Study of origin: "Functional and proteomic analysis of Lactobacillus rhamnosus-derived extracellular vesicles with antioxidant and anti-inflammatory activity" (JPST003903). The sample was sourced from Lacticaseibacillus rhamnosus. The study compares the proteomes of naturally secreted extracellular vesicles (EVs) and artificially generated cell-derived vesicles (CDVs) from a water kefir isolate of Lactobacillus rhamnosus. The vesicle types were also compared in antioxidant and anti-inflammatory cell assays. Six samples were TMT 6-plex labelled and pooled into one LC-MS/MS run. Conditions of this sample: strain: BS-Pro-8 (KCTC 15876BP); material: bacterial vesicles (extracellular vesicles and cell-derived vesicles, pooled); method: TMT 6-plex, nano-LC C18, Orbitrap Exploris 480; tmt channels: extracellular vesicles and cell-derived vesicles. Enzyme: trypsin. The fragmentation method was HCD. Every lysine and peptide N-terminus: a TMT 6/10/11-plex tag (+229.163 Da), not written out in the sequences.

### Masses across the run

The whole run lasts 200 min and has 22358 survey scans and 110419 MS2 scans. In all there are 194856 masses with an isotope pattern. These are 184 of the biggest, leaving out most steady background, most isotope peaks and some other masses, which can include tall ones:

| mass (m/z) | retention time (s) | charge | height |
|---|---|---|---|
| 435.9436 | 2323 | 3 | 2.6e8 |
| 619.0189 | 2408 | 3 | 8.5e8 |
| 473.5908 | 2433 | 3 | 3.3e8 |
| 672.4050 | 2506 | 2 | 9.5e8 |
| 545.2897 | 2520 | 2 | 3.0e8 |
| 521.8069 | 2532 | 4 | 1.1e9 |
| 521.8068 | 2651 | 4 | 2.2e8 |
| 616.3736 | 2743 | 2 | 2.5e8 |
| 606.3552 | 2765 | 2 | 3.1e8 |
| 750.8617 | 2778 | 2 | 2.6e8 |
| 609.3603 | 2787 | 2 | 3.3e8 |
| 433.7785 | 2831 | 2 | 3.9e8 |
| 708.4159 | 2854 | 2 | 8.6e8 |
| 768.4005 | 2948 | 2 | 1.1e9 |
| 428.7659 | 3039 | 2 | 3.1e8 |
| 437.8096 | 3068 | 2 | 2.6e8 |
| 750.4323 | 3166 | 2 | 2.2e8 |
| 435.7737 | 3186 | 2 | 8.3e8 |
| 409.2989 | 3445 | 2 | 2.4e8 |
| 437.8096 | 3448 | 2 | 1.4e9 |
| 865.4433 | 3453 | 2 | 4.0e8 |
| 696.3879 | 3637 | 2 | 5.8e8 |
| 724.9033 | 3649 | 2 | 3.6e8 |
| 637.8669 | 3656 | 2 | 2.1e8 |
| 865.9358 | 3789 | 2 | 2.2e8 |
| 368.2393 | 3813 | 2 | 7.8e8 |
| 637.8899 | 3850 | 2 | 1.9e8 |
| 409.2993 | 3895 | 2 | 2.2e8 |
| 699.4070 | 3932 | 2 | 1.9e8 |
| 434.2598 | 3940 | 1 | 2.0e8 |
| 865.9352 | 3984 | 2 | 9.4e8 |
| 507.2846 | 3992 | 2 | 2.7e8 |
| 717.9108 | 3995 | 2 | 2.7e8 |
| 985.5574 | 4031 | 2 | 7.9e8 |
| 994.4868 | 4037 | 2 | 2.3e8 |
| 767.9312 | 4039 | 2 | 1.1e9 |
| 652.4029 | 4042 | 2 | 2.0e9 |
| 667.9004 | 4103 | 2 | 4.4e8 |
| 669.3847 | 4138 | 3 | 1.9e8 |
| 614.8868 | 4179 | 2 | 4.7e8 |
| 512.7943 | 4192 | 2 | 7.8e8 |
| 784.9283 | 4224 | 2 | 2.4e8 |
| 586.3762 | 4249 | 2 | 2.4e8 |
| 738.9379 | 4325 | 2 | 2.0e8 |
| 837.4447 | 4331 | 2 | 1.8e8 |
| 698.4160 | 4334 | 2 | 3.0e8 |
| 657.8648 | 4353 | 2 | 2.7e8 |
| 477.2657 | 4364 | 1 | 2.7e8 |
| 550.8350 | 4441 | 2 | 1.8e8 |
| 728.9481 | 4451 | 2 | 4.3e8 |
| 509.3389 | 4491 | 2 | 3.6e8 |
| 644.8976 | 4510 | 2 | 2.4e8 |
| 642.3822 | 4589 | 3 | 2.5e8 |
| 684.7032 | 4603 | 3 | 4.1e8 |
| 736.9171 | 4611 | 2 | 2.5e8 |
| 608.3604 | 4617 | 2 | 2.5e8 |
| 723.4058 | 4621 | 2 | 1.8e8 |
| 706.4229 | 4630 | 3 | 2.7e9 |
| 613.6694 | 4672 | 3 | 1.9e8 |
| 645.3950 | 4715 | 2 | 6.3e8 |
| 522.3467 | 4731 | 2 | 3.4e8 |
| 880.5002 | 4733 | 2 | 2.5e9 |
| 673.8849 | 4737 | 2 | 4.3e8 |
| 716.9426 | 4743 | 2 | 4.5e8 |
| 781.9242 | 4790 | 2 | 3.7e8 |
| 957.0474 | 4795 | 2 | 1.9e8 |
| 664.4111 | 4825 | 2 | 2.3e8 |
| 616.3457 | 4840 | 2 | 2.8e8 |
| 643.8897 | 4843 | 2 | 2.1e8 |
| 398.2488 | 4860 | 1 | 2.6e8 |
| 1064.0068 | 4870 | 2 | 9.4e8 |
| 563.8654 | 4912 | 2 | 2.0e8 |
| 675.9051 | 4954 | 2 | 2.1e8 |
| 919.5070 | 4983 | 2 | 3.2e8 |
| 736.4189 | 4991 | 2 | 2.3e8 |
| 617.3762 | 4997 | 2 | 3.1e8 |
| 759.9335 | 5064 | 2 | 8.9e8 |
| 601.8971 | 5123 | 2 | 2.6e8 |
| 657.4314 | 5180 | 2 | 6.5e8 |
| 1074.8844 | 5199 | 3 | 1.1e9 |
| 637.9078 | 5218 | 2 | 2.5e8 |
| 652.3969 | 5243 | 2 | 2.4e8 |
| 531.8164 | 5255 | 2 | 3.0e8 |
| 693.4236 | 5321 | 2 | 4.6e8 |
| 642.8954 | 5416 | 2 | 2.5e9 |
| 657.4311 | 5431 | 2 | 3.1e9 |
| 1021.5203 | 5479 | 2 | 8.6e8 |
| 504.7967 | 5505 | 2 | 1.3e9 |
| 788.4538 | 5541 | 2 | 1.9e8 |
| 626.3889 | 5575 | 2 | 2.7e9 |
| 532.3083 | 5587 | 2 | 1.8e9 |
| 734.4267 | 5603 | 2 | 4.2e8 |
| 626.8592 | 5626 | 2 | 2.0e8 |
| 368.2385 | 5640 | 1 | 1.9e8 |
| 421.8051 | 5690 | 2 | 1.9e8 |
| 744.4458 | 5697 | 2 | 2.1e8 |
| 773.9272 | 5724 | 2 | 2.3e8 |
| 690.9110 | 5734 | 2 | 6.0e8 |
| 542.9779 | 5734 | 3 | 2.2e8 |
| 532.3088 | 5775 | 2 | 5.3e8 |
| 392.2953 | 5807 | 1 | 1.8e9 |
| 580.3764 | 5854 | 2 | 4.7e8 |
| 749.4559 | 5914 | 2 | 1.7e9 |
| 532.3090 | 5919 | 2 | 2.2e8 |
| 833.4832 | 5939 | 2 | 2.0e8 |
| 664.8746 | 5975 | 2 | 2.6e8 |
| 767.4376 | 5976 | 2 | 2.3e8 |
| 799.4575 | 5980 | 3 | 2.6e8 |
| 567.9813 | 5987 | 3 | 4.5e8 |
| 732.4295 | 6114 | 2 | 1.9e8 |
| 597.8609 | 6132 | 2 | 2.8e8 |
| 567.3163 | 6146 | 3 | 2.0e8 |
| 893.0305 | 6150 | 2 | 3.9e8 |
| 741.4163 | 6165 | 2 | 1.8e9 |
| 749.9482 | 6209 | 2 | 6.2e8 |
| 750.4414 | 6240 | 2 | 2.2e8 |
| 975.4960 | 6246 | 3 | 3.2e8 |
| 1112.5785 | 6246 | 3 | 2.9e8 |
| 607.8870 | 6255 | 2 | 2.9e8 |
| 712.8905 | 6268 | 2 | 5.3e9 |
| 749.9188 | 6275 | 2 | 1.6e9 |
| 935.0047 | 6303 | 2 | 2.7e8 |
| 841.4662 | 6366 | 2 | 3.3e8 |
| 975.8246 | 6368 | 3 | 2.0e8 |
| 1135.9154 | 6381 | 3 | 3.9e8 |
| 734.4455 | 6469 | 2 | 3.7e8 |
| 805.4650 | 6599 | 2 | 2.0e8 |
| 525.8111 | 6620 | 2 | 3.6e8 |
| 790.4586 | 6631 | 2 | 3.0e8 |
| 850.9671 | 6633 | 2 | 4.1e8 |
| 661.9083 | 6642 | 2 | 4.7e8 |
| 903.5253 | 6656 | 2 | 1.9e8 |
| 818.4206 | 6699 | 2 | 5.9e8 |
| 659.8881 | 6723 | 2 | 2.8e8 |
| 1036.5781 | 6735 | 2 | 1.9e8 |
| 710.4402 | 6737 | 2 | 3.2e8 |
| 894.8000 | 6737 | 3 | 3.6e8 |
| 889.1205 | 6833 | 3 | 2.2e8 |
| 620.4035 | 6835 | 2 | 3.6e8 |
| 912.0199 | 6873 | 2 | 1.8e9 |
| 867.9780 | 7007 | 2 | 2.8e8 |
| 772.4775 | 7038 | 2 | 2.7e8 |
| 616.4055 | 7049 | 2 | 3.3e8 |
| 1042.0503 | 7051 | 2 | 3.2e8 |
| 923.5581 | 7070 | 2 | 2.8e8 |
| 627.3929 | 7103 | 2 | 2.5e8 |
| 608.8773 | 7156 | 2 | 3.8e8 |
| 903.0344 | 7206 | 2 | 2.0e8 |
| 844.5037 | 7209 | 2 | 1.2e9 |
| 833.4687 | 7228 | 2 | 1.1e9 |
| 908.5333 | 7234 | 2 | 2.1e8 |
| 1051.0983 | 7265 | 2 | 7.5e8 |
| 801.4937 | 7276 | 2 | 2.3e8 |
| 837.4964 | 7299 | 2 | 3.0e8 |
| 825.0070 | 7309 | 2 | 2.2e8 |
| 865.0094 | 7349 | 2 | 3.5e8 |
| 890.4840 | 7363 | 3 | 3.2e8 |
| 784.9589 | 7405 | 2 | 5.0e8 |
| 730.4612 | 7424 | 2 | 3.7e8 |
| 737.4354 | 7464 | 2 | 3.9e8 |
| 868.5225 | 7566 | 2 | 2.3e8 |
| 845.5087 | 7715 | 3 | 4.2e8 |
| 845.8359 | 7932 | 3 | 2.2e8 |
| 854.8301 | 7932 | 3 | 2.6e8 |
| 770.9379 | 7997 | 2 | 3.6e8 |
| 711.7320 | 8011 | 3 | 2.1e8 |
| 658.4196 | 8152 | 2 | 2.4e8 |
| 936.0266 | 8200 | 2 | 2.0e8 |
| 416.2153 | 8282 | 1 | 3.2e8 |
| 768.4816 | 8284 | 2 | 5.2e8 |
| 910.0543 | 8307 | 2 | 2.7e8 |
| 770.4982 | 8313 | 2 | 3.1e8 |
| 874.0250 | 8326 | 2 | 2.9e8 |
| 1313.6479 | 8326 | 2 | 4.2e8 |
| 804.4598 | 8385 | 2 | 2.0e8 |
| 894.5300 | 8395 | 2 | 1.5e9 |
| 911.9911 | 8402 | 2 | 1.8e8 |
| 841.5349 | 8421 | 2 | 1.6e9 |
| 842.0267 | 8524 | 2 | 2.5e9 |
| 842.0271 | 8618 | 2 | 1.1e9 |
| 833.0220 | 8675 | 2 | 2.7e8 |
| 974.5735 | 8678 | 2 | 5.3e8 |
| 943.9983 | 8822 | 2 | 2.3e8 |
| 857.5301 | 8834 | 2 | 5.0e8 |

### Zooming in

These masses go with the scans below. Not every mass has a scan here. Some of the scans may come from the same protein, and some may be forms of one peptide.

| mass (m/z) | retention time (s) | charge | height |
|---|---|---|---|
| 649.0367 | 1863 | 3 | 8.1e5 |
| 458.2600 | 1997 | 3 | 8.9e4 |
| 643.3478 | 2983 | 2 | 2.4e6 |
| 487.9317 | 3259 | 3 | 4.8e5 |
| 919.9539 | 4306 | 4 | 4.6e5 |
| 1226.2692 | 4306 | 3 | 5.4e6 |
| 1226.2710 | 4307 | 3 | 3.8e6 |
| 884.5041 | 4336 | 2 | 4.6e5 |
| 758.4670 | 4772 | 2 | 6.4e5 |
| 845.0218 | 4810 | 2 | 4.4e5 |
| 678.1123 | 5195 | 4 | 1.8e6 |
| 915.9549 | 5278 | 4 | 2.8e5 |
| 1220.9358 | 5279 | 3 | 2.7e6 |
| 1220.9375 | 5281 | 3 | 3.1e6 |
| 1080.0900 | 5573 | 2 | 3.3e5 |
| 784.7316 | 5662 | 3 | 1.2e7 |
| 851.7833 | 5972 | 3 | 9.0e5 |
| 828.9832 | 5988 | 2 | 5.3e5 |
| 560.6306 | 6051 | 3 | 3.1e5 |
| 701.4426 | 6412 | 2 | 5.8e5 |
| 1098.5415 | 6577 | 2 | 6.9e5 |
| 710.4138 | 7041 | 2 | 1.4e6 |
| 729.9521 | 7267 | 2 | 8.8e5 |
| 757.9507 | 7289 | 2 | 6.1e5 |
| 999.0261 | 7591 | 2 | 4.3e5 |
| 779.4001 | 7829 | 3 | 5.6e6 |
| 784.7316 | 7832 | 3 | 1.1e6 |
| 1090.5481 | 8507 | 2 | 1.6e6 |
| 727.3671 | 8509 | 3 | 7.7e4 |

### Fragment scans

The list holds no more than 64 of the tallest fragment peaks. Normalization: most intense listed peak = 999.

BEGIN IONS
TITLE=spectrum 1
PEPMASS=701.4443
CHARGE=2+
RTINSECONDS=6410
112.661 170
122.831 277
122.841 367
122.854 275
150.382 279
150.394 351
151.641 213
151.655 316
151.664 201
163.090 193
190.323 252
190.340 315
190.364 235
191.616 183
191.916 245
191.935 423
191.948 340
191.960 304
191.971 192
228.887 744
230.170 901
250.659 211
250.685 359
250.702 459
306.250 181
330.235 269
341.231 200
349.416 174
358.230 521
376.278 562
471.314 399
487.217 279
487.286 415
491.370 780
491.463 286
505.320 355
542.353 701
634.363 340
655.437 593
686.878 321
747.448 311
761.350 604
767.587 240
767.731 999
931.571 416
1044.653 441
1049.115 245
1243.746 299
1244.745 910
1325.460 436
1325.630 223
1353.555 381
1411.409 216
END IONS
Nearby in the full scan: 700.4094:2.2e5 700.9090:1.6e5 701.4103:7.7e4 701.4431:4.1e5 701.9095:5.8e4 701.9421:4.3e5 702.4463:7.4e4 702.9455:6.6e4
Assignment: QLAILEEK (99%)
Fragment annotation:
m/z 230.170: cleaved tag
m/z 330.235: a1
m/z 358.230: b1
m/z 376.278: y1
m/z 471.314: b2
m/z 505.320: y2
m/z 542.353: b3
m/z 634.363: y3
m/z 655.437: b4
m/z 747.448: y4
m/z 931.571: y6
m/z 1044.653: y7

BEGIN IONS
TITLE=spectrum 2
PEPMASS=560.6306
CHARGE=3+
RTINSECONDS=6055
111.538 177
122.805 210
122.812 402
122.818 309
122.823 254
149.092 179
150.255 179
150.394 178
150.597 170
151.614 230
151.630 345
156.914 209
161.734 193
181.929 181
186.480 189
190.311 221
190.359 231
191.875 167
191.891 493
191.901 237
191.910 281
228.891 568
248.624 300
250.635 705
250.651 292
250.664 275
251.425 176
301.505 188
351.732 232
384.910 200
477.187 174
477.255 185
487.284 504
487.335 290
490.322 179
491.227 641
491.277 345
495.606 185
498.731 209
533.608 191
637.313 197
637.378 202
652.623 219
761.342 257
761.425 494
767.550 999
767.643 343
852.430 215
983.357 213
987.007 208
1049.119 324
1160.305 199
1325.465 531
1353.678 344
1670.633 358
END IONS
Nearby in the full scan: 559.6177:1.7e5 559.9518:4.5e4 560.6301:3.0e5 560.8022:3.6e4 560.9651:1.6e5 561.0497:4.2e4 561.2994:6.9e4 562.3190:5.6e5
Assignment: none found

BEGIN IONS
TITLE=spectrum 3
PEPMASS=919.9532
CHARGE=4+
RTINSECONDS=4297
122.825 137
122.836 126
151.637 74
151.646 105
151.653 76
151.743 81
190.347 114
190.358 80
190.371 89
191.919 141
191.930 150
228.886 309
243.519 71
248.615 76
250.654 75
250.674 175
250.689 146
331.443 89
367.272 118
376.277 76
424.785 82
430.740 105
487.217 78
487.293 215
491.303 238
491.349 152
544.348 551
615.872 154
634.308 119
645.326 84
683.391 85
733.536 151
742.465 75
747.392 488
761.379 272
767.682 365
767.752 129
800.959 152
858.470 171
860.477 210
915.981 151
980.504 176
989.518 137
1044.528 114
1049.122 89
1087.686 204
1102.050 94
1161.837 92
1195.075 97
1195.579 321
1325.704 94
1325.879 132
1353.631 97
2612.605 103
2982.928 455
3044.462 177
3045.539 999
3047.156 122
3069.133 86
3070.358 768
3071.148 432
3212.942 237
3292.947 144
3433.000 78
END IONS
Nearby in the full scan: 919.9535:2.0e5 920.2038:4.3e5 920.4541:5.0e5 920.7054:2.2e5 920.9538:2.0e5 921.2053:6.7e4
Assignment: M[Oxidation]ADAIIEGNQGEDQEDDQEQQPAADKK (99%)
Fragment annotation:
m/z 367.272: y2^2+
m/z 376.277: y1
m/z 424.785: y3^2+
m/z 544.348: y6^2+
m/z 634.308: b4
m/z 683.391: b5-CH4SO
m/z 733.536: y2
m/z 747.392: b5
m/z 800.959: y10^2+
m/z 858.470: y11^2+
m/z 860.477: b6
m/z 915.981: y12^2+
m/z 980.504: y13^2+
m/z 989.518: b7
m/z 1044.528: y14^2+
m/z 1087.686: y6
m/z 1102.050: y15^2+
m/z 1195.075: y17^2+

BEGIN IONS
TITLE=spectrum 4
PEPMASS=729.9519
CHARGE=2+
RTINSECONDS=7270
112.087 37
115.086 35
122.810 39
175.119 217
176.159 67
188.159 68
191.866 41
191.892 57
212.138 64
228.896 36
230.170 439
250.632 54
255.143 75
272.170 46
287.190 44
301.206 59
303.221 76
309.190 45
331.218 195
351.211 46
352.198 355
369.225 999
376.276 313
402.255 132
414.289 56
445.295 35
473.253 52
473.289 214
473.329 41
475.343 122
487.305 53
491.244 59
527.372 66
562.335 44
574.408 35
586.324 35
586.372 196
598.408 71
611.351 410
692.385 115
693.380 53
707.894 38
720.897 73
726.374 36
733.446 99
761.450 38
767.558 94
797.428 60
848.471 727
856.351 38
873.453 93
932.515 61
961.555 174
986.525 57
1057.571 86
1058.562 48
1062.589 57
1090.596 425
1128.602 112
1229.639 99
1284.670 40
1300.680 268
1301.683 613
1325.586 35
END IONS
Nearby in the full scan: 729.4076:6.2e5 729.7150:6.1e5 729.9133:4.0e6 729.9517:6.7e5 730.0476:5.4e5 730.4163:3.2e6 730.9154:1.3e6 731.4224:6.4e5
Assignment: ALLAIADADK (90%)
Fragment annotation:
m/z 230.170: cleaved tag
m/z 301.206: b1
m/z 376.276: y1
m/z 414.289: b2
m/z 473.289: y2-H2O
m/z 527.372: b3
m/z 562.335: y3
m/z 598.408: b4
m/z 932.515: y7
Likely also present: TAALFDIEPPR, charge 2, m/z 729.91; its peaks: y1 175.119, y2 272.170, y3 369.225, b2 402.255, b4 586.372, y6 726.374, b6 848.471, b7 961.555, y8 986.525, b8 1090.596, y10 1128.602

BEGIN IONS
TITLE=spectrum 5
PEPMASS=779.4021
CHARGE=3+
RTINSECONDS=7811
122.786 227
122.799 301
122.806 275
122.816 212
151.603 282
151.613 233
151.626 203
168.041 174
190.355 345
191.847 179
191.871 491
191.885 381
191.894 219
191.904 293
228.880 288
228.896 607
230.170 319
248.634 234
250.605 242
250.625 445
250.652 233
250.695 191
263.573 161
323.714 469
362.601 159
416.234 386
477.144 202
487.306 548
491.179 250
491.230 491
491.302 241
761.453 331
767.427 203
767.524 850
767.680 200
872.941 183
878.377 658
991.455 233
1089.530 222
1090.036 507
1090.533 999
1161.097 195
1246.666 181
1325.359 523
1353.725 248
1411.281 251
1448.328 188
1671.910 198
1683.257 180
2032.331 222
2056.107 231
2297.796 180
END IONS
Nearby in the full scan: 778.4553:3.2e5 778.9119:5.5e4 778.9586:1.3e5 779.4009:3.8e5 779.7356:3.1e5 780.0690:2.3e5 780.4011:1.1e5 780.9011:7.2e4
Assignment: ADSMEDIVEAVEGDNKR (90%)
Fragment annotation:
m/z 230.170: cleaved tag
m/z 323.714: y3^2+
m/z 416.234: b2
m/z 761.453: y4
m/z 878.377: b6
m/z 991.455: b7
m/z 1090.533: b8
m/z 1246.666: y9

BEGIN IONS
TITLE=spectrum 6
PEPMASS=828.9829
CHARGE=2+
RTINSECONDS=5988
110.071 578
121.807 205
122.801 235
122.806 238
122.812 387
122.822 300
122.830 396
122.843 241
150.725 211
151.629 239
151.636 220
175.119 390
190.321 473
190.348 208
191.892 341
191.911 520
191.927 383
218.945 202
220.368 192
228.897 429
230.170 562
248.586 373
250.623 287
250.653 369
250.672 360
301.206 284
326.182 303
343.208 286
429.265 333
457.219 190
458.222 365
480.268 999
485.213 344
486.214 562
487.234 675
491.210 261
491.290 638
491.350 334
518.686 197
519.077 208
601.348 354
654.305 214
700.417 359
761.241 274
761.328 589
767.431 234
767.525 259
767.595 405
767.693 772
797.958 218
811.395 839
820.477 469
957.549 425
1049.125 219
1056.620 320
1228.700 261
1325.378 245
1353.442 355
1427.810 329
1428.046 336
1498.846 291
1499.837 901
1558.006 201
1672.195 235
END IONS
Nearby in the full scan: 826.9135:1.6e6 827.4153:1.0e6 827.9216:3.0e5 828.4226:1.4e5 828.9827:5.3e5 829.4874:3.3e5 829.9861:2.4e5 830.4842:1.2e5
Assignment: AQTAVQALSAAQIR (90%)
Fragment annotation:
m/z 175.119: y1
m/z 230.170: cleaved tag
m/z 301.206: b1
m/z 429.265: b2
m/z 601.348: b4
m/z 700.417: b5
m/z 820.477: precursor-NH3^2+
m/z 957.549: y9
m/z 1056.620: y10
m/z 1228.700: y12

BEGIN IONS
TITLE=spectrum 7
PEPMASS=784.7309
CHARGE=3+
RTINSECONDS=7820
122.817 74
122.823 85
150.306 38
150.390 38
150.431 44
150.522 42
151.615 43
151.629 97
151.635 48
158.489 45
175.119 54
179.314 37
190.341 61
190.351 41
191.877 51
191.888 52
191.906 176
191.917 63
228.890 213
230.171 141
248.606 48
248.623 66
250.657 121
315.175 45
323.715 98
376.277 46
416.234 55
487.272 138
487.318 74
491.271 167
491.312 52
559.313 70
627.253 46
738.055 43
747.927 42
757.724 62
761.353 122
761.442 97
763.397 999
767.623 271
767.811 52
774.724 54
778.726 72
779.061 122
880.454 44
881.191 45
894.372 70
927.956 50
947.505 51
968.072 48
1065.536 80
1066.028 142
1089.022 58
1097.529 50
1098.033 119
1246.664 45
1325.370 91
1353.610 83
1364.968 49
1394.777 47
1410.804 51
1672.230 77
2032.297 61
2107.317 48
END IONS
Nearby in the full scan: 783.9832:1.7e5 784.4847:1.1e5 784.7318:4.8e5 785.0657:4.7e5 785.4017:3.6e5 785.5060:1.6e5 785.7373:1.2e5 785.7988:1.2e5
Against scan 5, this peptide measures about 15.99 Da heavier. Recurring here: that scan's b2, y3^2+, y4 and y9. Moved by the same mass: scan 5's b6 to 894.372.
Assignment: ADSM[Oxidation]EDIVEAVEGDNKR (90%)
Fragment annotation:
m/z 175.119: y1
m/z 230.171: cleaved tag
m/z 323.715: y3^2+
m/z 416.234: b2
m/z 559.313: y8^2+
m/z 761.442: y4
m/z 763.397: precursor-CH4SO^3+
m/z 778.726: precursor-H2O^3+
m/z 779.061: precursor-NH3^3+
m/z 894.372: b6
m/z 947.505: y6
m/z 1246.664: y9

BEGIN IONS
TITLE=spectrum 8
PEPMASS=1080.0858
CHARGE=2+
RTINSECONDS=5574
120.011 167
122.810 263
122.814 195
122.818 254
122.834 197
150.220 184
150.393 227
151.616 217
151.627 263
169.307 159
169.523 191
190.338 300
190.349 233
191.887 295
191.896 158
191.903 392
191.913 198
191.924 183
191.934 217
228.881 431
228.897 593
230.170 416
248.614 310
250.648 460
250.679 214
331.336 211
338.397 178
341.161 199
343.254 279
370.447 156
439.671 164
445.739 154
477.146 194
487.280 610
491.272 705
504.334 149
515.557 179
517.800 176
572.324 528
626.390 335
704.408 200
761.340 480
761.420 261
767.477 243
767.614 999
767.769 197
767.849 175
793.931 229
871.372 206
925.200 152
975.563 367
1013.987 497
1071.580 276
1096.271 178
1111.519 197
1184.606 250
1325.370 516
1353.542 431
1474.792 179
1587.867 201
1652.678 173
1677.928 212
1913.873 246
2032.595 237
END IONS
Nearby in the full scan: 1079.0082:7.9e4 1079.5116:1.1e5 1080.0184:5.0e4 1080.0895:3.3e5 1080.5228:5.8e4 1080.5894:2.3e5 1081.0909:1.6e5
Assignment: LNDLQQQDSAIEAQK (90%)
Fragment annotation:
m/z 230.170: cleaved tag
m/z 343.254: b1
m/z 504.334: y2
m/z 572.324: b3
m/z 704.408: y4
m/z 975.563: y7
m/z 1071.580: precursor-NH3^2+
m/z 1184.606: b8
m/z 1474.792: y11
m/z 1587.867: y12

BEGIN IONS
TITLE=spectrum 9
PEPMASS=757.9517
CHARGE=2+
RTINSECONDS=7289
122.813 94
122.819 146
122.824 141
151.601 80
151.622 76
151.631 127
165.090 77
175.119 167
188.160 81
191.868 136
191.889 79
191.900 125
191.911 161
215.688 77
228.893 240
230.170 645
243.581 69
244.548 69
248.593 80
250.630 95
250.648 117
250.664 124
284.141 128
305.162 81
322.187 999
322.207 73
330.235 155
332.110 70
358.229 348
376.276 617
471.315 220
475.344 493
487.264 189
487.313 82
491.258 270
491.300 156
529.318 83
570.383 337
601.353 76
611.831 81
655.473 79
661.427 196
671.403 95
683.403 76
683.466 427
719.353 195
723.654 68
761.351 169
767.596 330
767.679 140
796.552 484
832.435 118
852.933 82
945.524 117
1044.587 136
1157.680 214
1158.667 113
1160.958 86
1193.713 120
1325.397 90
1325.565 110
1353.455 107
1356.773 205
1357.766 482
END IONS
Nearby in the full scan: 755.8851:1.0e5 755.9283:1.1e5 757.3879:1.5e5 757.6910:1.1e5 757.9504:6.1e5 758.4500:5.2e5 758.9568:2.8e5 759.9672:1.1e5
Assignment: QIVLLPQGDFR (99%)
Fragment annotation:
m/z 175.119: y1
m/z 230.170: cleaved tag
m/z 305.162: y2-NH3
m/z 322.187: y2
m/z 330.235: a1
m/z 358.229: b1
m/z 471.315: b2
m/z 570.383: b3
m/z 655.473: a4
m/z 683.466: b4
m/z 719.353: y6
m/z 796.552: b5
m/z 832.435: y7
m/z 945.524: y8
m/z 1044.587: y9
m/z 1157.680: y10
m/z 1193.713: b9

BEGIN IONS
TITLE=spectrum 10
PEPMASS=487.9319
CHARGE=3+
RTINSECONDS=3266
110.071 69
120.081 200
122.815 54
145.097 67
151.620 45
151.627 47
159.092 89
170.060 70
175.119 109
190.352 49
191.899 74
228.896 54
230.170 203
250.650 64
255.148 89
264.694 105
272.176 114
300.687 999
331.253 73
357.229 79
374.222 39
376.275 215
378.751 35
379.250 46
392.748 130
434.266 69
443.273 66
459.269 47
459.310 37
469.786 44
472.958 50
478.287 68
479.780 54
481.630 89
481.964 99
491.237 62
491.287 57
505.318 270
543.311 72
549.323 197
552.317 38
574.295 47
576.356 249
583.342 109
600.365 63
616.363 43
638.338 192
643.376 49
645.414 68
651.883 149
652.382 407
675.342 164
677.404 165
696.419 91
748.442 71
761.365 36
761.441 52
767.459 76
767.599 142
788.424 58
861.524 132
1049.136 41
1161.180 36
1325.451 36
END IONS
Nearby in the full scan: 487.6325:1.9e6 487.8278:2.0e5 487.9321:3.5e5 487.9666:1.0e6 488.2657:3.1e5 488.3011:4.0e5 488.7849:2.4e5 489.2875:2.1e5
Assignment: TFAFQPHQTR (90%)
Fragment annotation:
m/z 110.071: immonium H
m/z 120.081: immonium F
m/z 175.119: y1
m/z 230.170: cleaved tag
m/z 478.287: b2
m/z 549.323: b3
m/z 638.338: y5
Likely also present: RVDLATAEK, charge 3, m/z 487.63; its peaks: y1 376.275, y2 505.318, y3 576.356, b3 600.365, y4 677.404, y5 748.442, y6 861.524

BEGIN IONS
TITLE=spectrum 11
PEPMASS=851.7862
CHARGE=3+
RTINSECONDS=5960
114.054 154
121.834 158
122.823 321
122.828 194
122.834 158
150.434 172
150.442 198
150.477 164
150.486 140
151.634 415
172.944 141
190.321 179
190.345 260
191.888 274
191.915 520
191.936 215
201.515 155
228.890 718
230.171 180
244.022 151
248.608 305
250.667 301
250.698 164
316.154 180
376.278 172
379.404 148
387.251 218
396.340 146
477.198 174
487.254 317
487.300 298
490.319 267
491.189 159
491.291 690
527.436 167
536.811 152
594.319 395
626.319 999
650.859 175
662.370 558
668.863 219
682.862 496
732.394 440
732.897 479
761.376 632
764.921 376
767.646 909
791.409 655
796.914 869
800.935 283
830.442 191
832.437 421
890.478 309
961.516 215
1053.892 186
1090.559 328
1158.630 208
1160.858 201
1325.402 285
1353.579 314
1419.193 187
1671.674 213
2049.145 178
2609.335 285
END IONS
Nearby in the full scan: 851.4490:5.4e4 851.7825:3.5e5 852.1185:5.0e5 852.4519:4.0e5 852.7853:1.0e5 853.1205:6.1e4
Assignment: KADSM[Oxidation]EDIVEAVEGDNK (99%)
Fragment annotation:
m/z 230.171: cleaved tag
m/z 376.278: y1
m/z 387.251: b3^2+
m/z 490.319: y2
m/z 626.319: b7^2+
m/z 662.370: y4
m/z 682.862: b8^2+
m/z 732.394: b9^2+
m/z 732.897: b9^2+ isotope
m/z 791.409: y5
m/z 796.914: b10^2+
m/z 832.437: b11^2+
m/z 890.478: y6
m/z 961.516: y7
m/z 1090.559: y8

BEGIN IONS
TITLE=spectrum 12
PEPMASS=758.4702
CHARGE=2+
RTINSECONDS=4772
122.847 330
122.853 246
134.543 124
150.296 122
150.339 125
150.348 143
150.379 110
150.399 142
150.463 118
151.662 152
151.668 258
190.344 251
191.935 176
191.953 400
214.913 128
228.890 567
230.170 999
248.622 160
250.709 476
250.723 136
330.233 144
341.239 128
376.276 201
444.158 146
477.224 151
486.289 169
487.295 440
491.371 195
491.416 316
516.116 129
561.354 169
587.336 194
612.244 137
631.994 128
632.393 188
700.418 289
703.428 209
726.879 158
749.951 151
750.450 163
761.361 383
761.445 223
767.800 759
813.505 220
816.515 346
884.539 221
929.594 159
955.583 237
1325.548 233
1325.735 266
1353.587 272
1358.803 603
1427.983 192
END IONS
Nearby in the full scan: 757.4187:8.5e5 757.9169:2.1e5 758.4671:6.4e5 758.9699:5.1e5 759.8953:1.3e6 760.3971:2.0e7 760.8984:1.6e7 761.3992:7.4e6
Assignment: QQTLLAAANK (99%)
Fragment annotation:
m/z 230.170: cleaved tag
m/z 330.233: a1
m/z 376.276: y1
m/z 486.289: b2
m/z 561.354: y3
m/z 587.336: b3
m/z 632.393: y4
m/z 700.418: b4
m/z 703.428: y5
m/z 749.951: precursor-NH3^2+
m/z 750.450: precursor-NH3^2+ isotope
m/z 813.505: b5
m/z 816.515: y6
m/z 884.539: b6
m/z 929.594: y7
m/z 955.583: b7

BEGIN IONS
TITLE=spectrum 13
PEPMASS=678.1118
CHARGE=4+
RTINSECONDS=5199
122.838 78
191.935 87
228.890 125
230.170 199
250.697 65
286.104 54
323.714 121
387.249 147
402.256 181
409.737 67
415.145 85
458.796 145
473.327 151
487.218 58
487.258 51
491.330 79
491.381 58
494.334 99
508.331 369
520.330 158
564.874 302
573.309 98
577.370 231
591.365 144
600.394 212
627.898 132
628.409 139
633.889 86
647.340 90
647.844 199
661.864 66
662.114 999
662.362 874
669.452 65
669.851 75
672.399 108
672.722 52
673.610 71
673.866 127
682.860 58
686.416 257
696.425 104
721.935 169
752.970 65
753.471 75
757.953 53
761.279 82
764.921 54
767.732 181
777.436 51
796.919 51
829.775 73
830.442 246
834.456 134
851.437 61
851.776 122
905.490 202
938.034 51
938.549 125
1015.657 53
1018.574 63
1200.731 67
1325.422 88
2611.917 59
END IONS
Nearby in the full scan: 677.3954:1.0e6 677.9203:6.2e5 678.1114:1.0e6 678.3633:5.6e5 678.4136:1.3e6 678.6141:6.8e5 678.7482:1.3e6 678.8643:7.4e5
Relative to scan 11, this peptide measures about 156.08 Da heavier. The peaks in common include that scan's b3^2+, b8^2+ and b10^2+.
Assignment: KADSM[Oxidation]EDIVEAVEGDNKR (90%)
Fragment annotation:
m/z 230.170: cleaved tag
m/z 323.714: y3^2+
m/z 387.249: b3^2+
m/z 409.737: y5^2+
m/z 628.409: y3-H2O
m/z 662.114: precursor-CH4SO^4+
m/z 662.362: precursor-CH4SO^4+ isotope
m/z 673.610: precursor-H2O^4+
m/z 673.866: precursor-H2O^4+ isotope
m/z 682.860: b8^2+
m/z 796.919: b10^2+
Likely also present: KTDLVIAGDAAGSK, charge 3, m/z 678.41; its peaks: y3 520.330, y4 591.365, y6 777.436, y7 834.456, y8 905.490, b5 1015.657, y9 1018.574

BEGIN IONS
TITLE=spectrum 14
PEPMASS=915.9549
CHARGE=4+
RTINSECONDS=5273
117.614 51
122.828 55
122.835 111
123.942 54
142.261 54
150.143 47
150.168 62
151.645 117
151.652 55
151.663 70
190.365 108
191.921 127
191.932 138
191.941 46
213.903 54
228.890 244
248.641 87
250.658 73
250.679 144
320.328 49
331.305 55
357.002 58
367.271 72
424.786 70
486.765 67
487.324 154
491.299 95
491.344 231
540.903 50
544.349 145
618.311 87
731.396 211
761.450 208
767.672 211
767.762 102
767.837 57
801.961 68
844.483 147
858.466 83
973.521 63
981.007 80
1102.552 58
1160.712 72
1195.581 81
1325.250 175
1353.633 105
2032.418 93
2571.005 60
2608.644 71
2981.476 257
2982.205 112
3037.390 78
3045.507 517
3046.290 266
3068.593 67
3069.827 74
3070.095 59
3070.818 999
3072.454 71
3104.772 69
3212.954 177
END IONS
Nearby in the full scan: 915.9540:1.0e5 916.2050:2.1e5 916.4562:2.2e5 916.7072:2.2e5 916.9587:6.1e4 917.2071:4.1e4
Compared with scan 3, this peptide measures about 15.99 Da lighter. The peaks in common include that scan's y2^2+, y3^2+, y6^2+ and y11^2+. Moved by the same mass: scan 3's b4 to 618.311, b5 to 731.396, b6 to 844.483, b7 to 973.521.
Assignment: MADAIIEGNQGEDQEDDQEQQPAADKK (90%)
Fragment annotation:
m/z 367.271: y2^2+
m/z 424.786: y3^2+
m/z 544.349: y6^2+
m/z 618.311: b4
m/z 731.396: b5
m/z 844.483: b6
m/z 858.466: y11^2+
m/z 973.521: b7

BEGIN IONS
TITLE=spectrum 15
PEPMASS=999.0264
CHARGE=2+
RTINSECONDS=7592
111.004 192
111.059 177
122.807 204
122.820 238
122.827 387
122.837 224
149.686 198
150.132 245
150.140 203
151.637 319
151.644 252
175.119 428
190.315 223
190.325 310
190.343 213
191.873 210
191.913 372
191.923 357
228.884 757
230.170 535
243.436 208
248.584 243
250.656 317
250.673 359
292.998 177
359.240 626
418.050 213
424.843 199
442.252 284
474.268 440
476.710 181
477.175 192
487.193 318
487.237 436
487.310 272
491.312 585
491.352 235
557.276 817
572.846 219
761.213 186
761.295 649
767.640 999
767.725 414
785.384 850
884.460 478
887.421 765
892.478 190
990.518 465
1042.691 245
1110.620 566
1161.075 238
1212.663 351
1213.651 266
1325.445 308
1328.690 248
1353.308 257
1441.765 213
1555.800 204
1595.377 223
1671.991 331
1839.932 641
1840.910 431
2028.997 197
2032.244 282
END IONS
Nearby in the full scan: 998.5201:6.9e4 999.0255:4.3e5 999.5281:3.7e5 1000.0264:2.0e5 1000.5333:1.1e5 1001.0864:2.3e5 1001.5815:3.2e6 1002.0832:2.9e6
Assignment: PDDIDVIIPSNDDAIR (99%)
Fragment annotation:
m/z 175.119: y1
m/z 230.170: cleaved tag
m/z 359.240: y3
m/z 442.252: b2
m/z 474.268: y4
m/z 557.276: b3
m/z 785.384: b5
m/z 884.460: b6
m/z 887.421: y8
m/z 990.518: precursor-NH3^2+
m/z 1110.620: b8
m/z 1212.663: y11
m/z 1555.800: y14

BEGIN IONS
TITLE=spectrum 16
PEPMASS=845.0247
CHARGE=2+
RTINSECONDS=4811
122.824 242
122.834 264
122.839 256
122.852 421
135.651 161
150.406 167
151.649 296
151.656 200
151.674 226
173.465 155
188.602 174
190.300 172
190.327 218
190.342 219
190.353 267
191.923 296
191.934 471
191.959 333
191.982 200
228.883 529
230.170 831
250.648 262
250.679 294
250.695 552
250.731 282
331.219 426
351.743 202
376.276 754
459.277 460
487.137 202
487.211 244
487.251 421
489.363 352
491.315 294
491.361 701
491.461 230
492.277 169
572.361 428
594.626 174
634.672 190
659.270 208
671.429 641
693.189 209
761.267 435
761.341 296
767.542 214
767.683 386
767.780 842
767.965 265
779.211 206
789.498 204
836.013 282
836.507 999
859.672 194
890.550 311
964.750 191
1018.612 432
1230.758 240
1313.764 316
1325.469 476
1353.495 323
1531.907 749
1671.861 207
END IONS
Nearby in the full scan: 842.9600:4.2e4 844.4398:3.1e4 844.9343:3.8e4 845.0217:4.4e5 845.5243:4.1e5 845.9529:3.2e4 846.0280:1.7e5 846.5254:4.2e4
Assignment: TQLVQTQTAIK (99%)
Fragment annotation:
m/z 230.170: cleaved tag
m/z 331.219: b1
m/z 376.276: y1
m/z 459.277: b2
m/z 489.363: y2
m/z 572.361: b3
m/z 671.429: b4
m/z 789.498: y5
m/z 836.013: precursor-H2O^2+
m/z 836.507: precursor-NH3^2+
m/z 890.550: y6
m/z 1018.612: y7
m/z 1230.758: y9
m/z 1313.764: b10

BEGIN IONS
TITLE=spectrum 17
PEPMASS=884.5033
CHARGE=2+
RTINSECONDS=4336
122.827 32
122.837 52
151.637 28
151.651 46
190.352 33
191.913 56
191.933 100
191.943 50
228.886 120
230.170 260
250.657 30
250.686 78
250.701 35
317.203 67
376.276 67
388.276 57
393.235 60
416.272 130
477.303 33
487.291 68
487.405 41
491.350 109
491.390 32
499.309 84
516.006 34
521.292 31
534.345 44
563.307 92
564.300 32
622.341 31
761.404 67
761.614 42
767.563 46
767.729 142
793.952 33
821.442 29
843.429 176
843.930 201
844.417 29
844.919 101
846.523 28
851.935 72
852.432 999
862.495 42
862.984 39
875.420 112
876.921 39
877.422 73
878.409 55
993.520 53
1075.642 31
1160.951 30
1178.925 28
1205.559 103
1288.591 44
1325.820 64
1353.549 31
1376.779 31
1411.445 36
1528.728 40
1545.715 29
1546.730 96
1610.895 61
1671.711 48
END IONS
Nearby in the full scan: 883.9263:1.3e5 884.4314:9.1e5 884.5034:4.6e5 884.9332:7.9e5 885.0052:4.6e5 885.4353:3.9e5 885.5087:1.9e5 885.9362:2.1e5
Assignment: YQTAQTALQTGK (90%)
Fragment annotation:
m/z 230.170: cleaved tag
m/z 376.276: y1
m/z 393.235: b1
m/z 416.272: y2-NH3
m/z 521.292: b2
m/z 534.345: y3
m/z 622.341: b3
m/z 821.442: b5
m/z 846.523: y6
m/z 993.520: b7
m/z 1075.642: y8

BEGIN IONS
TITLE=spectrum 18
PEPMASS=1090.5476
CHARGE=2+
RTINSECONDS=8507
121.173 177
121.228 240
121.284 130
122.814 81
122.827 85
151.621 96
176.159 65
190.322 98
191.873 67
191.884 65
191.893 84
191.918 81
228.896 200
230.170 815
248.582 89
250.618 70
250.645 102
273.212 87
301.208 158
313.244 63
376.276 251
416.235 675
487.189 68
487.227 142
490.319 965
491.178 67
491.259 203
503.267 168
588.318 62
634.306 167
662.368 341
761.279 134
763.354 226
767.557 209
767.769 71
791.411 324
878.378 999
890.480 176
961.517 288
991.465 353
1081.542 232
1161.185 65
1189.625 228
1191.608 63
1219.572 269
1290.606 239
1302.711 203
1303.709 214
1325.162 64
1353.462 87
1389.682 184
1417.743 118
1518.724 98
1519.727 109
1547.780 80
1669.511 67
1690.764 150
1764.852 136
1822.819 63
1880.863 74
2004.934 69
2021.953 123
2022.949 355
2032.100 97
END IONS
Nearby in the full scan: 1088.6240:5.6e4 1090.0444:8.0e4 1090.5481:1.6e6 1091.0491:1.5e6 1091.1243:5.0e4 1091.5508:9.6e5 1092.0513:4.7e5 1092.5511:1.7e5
Compared with scan 5, the neutral mass is about 156.10 Da lighter. Recurring here: that scan's b2, b6 and b7.
Assignment: ADSMEDIVEAVEGDNK (99%)
Fragment annotation:
m/z 230.170: cleaved tag
m/z 273.212: a1
m/z 301.208: b1
m/z 376.276: y1
m/z 416.235: b2
m/z 490.319: y2
m/z 503.267: b3
m/z 588.318: y3-NH3
m/z 634.306: b4
m/z 662.368: y4
m/z 763.354: b5
m/z 791.411: y5
m/z 878.378: b6
m/z 890.480: y6
m/z 961.517: y7
m/z 991.465: b7
m/z 1081.542: precursor-H2O^2+
m/z 1189.625: y9
m/z 1219.572: b9
m/z 1290.606: b10
m/z 1302.711: y10
m/z 1303.709: y10 isotope
m/z 1389.682: b11
m/z 1417.743: y11
m/z 1518.724: b12
m/z 1519.727: b12 isotope
m/z 1690.764: b14
m/z 1764.852: y14

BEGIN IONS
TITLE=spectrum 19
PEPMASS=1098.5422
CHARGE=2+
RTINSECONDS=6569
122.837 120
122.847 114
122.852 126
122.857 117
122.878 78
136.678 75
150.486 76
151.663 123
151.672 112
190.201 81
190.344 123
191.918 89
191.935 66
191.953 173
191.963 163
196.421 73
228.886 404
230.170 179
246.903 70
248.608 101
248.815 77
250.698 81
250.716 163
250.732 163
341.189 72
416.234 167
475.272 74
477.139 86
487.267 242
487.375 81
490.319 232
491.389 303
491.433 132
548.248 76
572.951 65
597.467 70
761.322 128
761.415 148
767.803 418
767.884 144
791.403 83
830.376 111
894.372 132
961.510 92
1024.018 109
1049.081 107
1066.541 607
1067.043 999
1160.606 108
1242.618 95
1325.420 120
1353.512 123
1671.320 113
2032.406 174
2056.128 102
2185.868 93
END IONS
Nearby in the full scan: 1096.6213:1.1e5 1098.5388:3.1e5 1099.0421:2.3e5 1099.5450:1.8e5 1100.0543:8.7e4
Against scan 18, this peptide measures about 15.99 Da heavier. Shared peaks include scan 18's b2, y2, y5 and y7. Moved by the same mass: that scan's b6 to 894.372.
Assignment: ADSM[Oxidation]EDIVEAVEGDNK (90%)
Fragment annotation:
m/z 230.170: cleaved tag
m/z 416.234: b2
m/z 475.272: a3
m/z 490.319: y2
m/z 761.322: b5-H2O
m/z 791.403: y5
m/z 830.376: b6-CH4SO
m/z 894.372: b6
m/z 961.510: y7
m/z 1066.541: precursor-CH4SO^2+
m/z 1067.043: precursor-CH4SO^2+ isotope

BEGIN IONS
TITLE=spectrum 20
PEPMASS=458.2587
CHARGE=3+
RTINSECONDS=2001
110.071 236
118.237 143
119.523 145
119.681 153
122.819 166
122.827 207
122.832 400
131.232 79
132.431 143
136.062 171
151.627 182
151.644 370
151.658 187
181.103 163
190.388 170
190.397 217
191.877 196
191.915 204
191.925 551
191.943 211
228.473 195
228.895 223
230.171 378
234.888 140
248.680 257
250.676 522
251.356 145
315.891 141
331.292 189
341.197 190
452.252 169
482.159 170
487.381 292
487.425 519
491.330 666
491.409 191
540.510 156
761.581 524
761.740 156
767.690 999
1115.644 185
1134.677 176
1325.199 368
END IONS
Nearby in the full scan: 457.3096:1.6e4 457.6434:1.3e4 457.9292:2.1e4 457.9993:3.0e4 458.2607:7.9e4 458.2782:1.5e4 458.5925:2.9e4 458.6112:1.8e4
Assignment: unidentified

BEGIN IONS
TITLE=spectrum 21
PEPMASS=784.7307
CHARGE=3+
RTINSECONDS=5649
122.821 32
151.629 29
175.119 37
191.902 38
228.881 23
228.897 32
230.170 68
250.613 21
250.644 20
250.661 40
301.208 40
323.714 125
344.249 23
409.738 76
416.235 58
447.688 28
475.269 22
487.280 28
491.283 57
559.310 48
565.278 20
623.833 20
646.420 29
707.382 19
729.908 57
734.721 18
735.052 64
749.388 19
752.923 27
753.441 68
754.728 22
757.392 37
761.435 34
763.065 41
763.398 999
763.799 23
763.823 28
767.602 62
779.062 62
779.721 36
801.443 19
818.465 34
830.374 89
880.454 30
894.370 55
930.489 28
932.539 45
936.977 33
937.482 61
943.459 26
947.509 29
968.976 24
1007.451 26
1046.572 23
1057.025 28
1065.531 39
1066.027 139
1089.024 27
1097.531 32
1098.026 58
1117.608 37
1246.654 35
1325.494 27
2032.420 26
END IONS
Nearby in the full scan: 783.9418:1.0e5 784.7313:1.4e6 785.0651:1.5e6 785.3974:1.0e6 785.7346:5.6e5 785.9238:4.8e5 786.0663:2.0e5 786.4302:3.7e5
Same precursor as scan 7, but 36 min earlier. Shared peaks include scan 7's b2, b6, y1, y3^2+, y6, y8^2+ and y9.
Assignment: ADSM[Oxidation]EDIVEAVEGDNKR (99%)
Fragment annotation:
m/z 175.119: y1
m/z 230.170: cleaved tag
m/z 301.208: b1
m/z 323.714: y3^2+
m/z 409.738: y5^2+
m/z 416.235: b2
m/z 475.269: a3
m/z 559.310: y8^2+
m/z 623.833: y9^2+
m/z 646.420: y3
m/z 729.908: y11^2+
m/z 763.398: precursor-CH4SO^3+
m/z 779.062: precursor-NH3^3+
m/z 801.443: y5-NH3
m/z 818.465: y5
m/z 830.374: b6-CH4SO
m/z 894.370: b6
m/z 930.489: y6-NH3
m/z 936.977: y15-CH4SO^2+
m/z 937.482: y15-CH4SO^2+ isotope
m/z 943.459: b7-CH4SO
m/z 947.509: y6
m/z 968.976: y15^2+
m/z 1007.451: b7
m/z 1046.572: y7
m/z 1117.608: y8
m/z 1246.654: y9

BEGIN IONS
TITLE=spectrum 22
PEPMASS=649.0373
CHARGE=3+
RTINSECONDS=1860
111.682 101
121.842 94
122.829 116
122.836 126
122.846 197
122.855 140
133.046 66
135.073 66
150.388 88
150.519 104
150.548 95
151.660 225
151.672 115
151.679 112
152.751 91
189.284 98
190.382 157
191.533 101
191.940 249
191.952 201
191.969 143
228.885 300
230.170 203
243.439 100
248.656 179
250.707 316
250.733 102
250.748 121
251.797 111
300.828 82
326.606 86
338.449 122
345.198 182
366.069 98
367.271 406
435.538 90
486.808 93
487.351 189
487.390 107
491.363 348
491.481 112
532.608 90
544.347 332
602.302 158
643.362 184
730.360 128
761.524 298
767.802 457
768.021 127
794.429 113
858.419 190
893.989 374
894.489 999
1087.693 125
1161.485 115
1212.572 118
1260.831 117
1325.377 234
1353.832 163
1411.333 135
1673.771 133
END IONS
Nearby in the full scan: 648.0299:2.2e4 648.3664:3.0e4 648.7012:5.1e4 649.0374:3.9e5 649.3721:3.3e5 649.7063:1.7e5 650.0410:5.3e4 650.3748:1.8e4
Compared with scan 3, the neutral mass is about 1731.69 Da lighter. Recurring here: that scan's y2^2+, y6 and y6^2+.
Assignment: DQEQQPAADKK (98%)
Fragment annotation:
m/z 230.170: cleaved tag
m/z 345.198: b1
m/z 367.271: y2^2+
m/z 544.347: y6^2+
m/z 602.302: b3
m/z 643.362: precursor-NH3^3+
m/z 730.360: b4
m/z 858.419: b5
m/z 1087.693: y6
m/z 1212.572: b9

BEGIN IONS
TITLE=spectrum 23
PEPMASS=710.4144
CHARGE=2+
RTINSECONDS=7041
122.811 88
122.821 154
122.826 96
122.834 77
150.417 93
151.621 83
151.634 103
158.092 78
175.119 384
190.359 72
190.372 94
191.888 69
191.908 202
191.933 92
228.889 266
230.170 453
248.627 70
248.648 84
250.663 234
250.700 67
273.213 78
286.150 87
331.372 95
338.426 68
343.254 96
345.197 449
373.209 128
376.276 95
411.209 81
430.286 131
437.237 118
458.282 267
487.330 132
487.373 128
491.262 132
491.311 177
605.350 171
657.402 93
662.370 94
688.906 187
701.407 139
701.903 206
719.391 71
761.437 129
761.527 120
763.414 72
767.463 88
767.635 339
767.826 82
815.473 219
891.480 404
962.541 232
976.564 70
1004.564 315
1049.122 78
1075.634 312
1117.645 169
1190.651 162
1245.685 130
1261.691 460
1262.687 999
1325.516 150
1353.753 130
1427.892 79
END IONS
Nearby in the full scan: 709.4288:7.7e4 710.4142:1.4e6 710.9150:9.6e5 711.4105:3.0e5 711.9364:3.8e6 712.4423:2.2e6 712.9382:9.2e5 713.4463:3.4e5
Assignment: DLFGTQLIQR (99%)
Fragment annotation:
m/z 158.092: y1-NH3
m/z 175.119: y1
m/z 230.170: cleaved tag
m/z 286.150: y2-NH3
m/z 345.197: b1
m/z 430.286: a2
m/z 458.282: b2
m/z 605.350: b3
m/z 657.402: y5
m/z 662.370: b4
m/z 701.407: precursor-H2O^2+
m/z 701.903: precursor-NH3^2+
m/z 763.414: b5
m/z 815.473: y7
m/z 891.480: b6
m/z 962.541: y8
m/z 976.564: a7
m/z 1004.564: b7
m/z 1075.634: y9
m/z 1117.645: b8

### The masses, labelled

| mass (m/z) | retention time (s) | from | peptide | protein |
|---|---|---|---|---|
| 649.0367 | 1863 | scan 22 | DQEQQPAADKK | rpsB |
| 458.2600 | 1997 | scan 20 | not assigned | - |
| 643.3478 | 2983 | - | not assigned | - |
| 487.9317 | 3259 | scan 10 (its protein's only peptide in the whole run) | TFAFQPHQTR | Uncharacterized protein (A0A249DGQ0) (rests on one peptide) |
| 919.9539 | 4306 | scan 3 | M[Oxidation]ADAIIEGNQGEDQEDDQEQQPAADKK | rpsB |
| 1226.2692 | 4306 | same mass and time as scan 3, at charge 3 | M[Oxidation]ADAIIEGNQGEDQEDDQEQQPAADKK | rpsB |
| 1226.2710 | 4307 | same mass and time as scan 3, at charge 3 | M[Oxidation]ADAIIEGNQGEDQEDDQEQQPAADKK | rpsB |
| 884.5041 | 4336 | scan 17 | YQTAQTALQTGK | Nuclease SbcCD subunit C (A0A508YQ58) |
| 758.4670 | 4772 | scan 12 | QQTLLAAANK | Nuclease SbcCD subunit C (A0A508YQ58) |
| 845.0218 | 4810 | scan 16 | TQLVQTQTAIK | Nuclease SbcCD subunit C (A0A508YQ58) |
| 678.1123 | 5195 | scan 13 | KADSM[Oxidation]EDIVEAVEGDNKR | rpsB |
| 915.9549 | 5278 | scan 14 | MADAIIEGNQGEDQEDDQEQQPAADKK | rpsB |
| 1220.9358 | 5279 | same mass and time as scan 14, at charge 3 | MADAIIEGNQGEDQEDDQEQQPAADKK | rpsB |
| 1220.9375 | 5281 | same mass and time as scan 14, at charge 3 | MADAIIEGNQGEDQEDDQEQQPAADKK | rpsB |
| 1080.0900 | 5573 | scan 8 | LNDLQQQDSAIEAQK | Nuclease SbcCD subunit C (A0A508YQ58) |
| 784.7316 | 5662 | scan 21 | ADSM[Oxidation]EDIVEAVEGDNKR | rpsB |
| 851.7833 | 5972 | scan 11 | KADSM[Oxidation]EDIVEAVEGDNK | rpsB |
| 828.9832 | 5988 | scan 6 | AQTAVQALSAAQIR | Nuclease SbcCD subunit C (A0A508YQ58) |
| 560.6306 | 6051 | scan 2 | not assigned | - |
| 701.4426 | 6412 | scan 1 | QLAILEEK | Nuclease SbcCD subunit C (A0A508YQ58) |
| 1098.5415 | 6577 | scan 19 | ADSM[Oxidation]EDIVEAVEGDNK | rpsB |
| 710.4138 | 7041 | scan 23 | DLFGTQLIQR | Nuclease SbcCD subunit C (A0A508YQ58) |
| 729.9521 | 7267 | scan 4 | ALLAIADADK | Nuclease SbcCD subunit C (A0A508YQ58) |
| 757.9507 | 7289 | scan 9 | QIVLLPQGDFR | Nuclease SbcCD subunit C (A0A508YQ58) |
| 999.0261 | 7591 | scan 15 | PDDIDVIIPSNDDAIR | rpsB |
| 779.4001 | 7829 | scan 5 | ADSMEDIVEAVEGDNKR | rpsB |
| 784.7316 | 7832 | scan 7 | ADSM[Oxidation]EDIVEAVEGDNKR | rpsB |
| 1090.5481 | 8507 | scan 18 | ADSMEDIVEAVEGDNK | rpsB |
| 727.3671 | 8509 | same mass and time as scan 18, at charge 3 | ADSMEDIVEAVEGDNK | rpsB |

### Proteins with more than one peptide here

- Scans 1, 4, 6, 8, 9, 12, 16, 17 and 23: 9 peptides of Nuclease SbcCD subunit C (BWR10_03070, A0A508YQ58). These scans cover residues 113-122, 150-160, 176-185, 259-270, 331-341, 354-368, 605-626 and 789-798 of its 1043 residues.
- Scans 3, 5, 7, 11, 13, 14, 15, 18, 19, 21 and 22: 7 peptides of Small ribosomal subunit protein uS2 (rpsB, A0A2A5L7A9). These scans cover residues 193-208 and 217-260 of its 262 residues.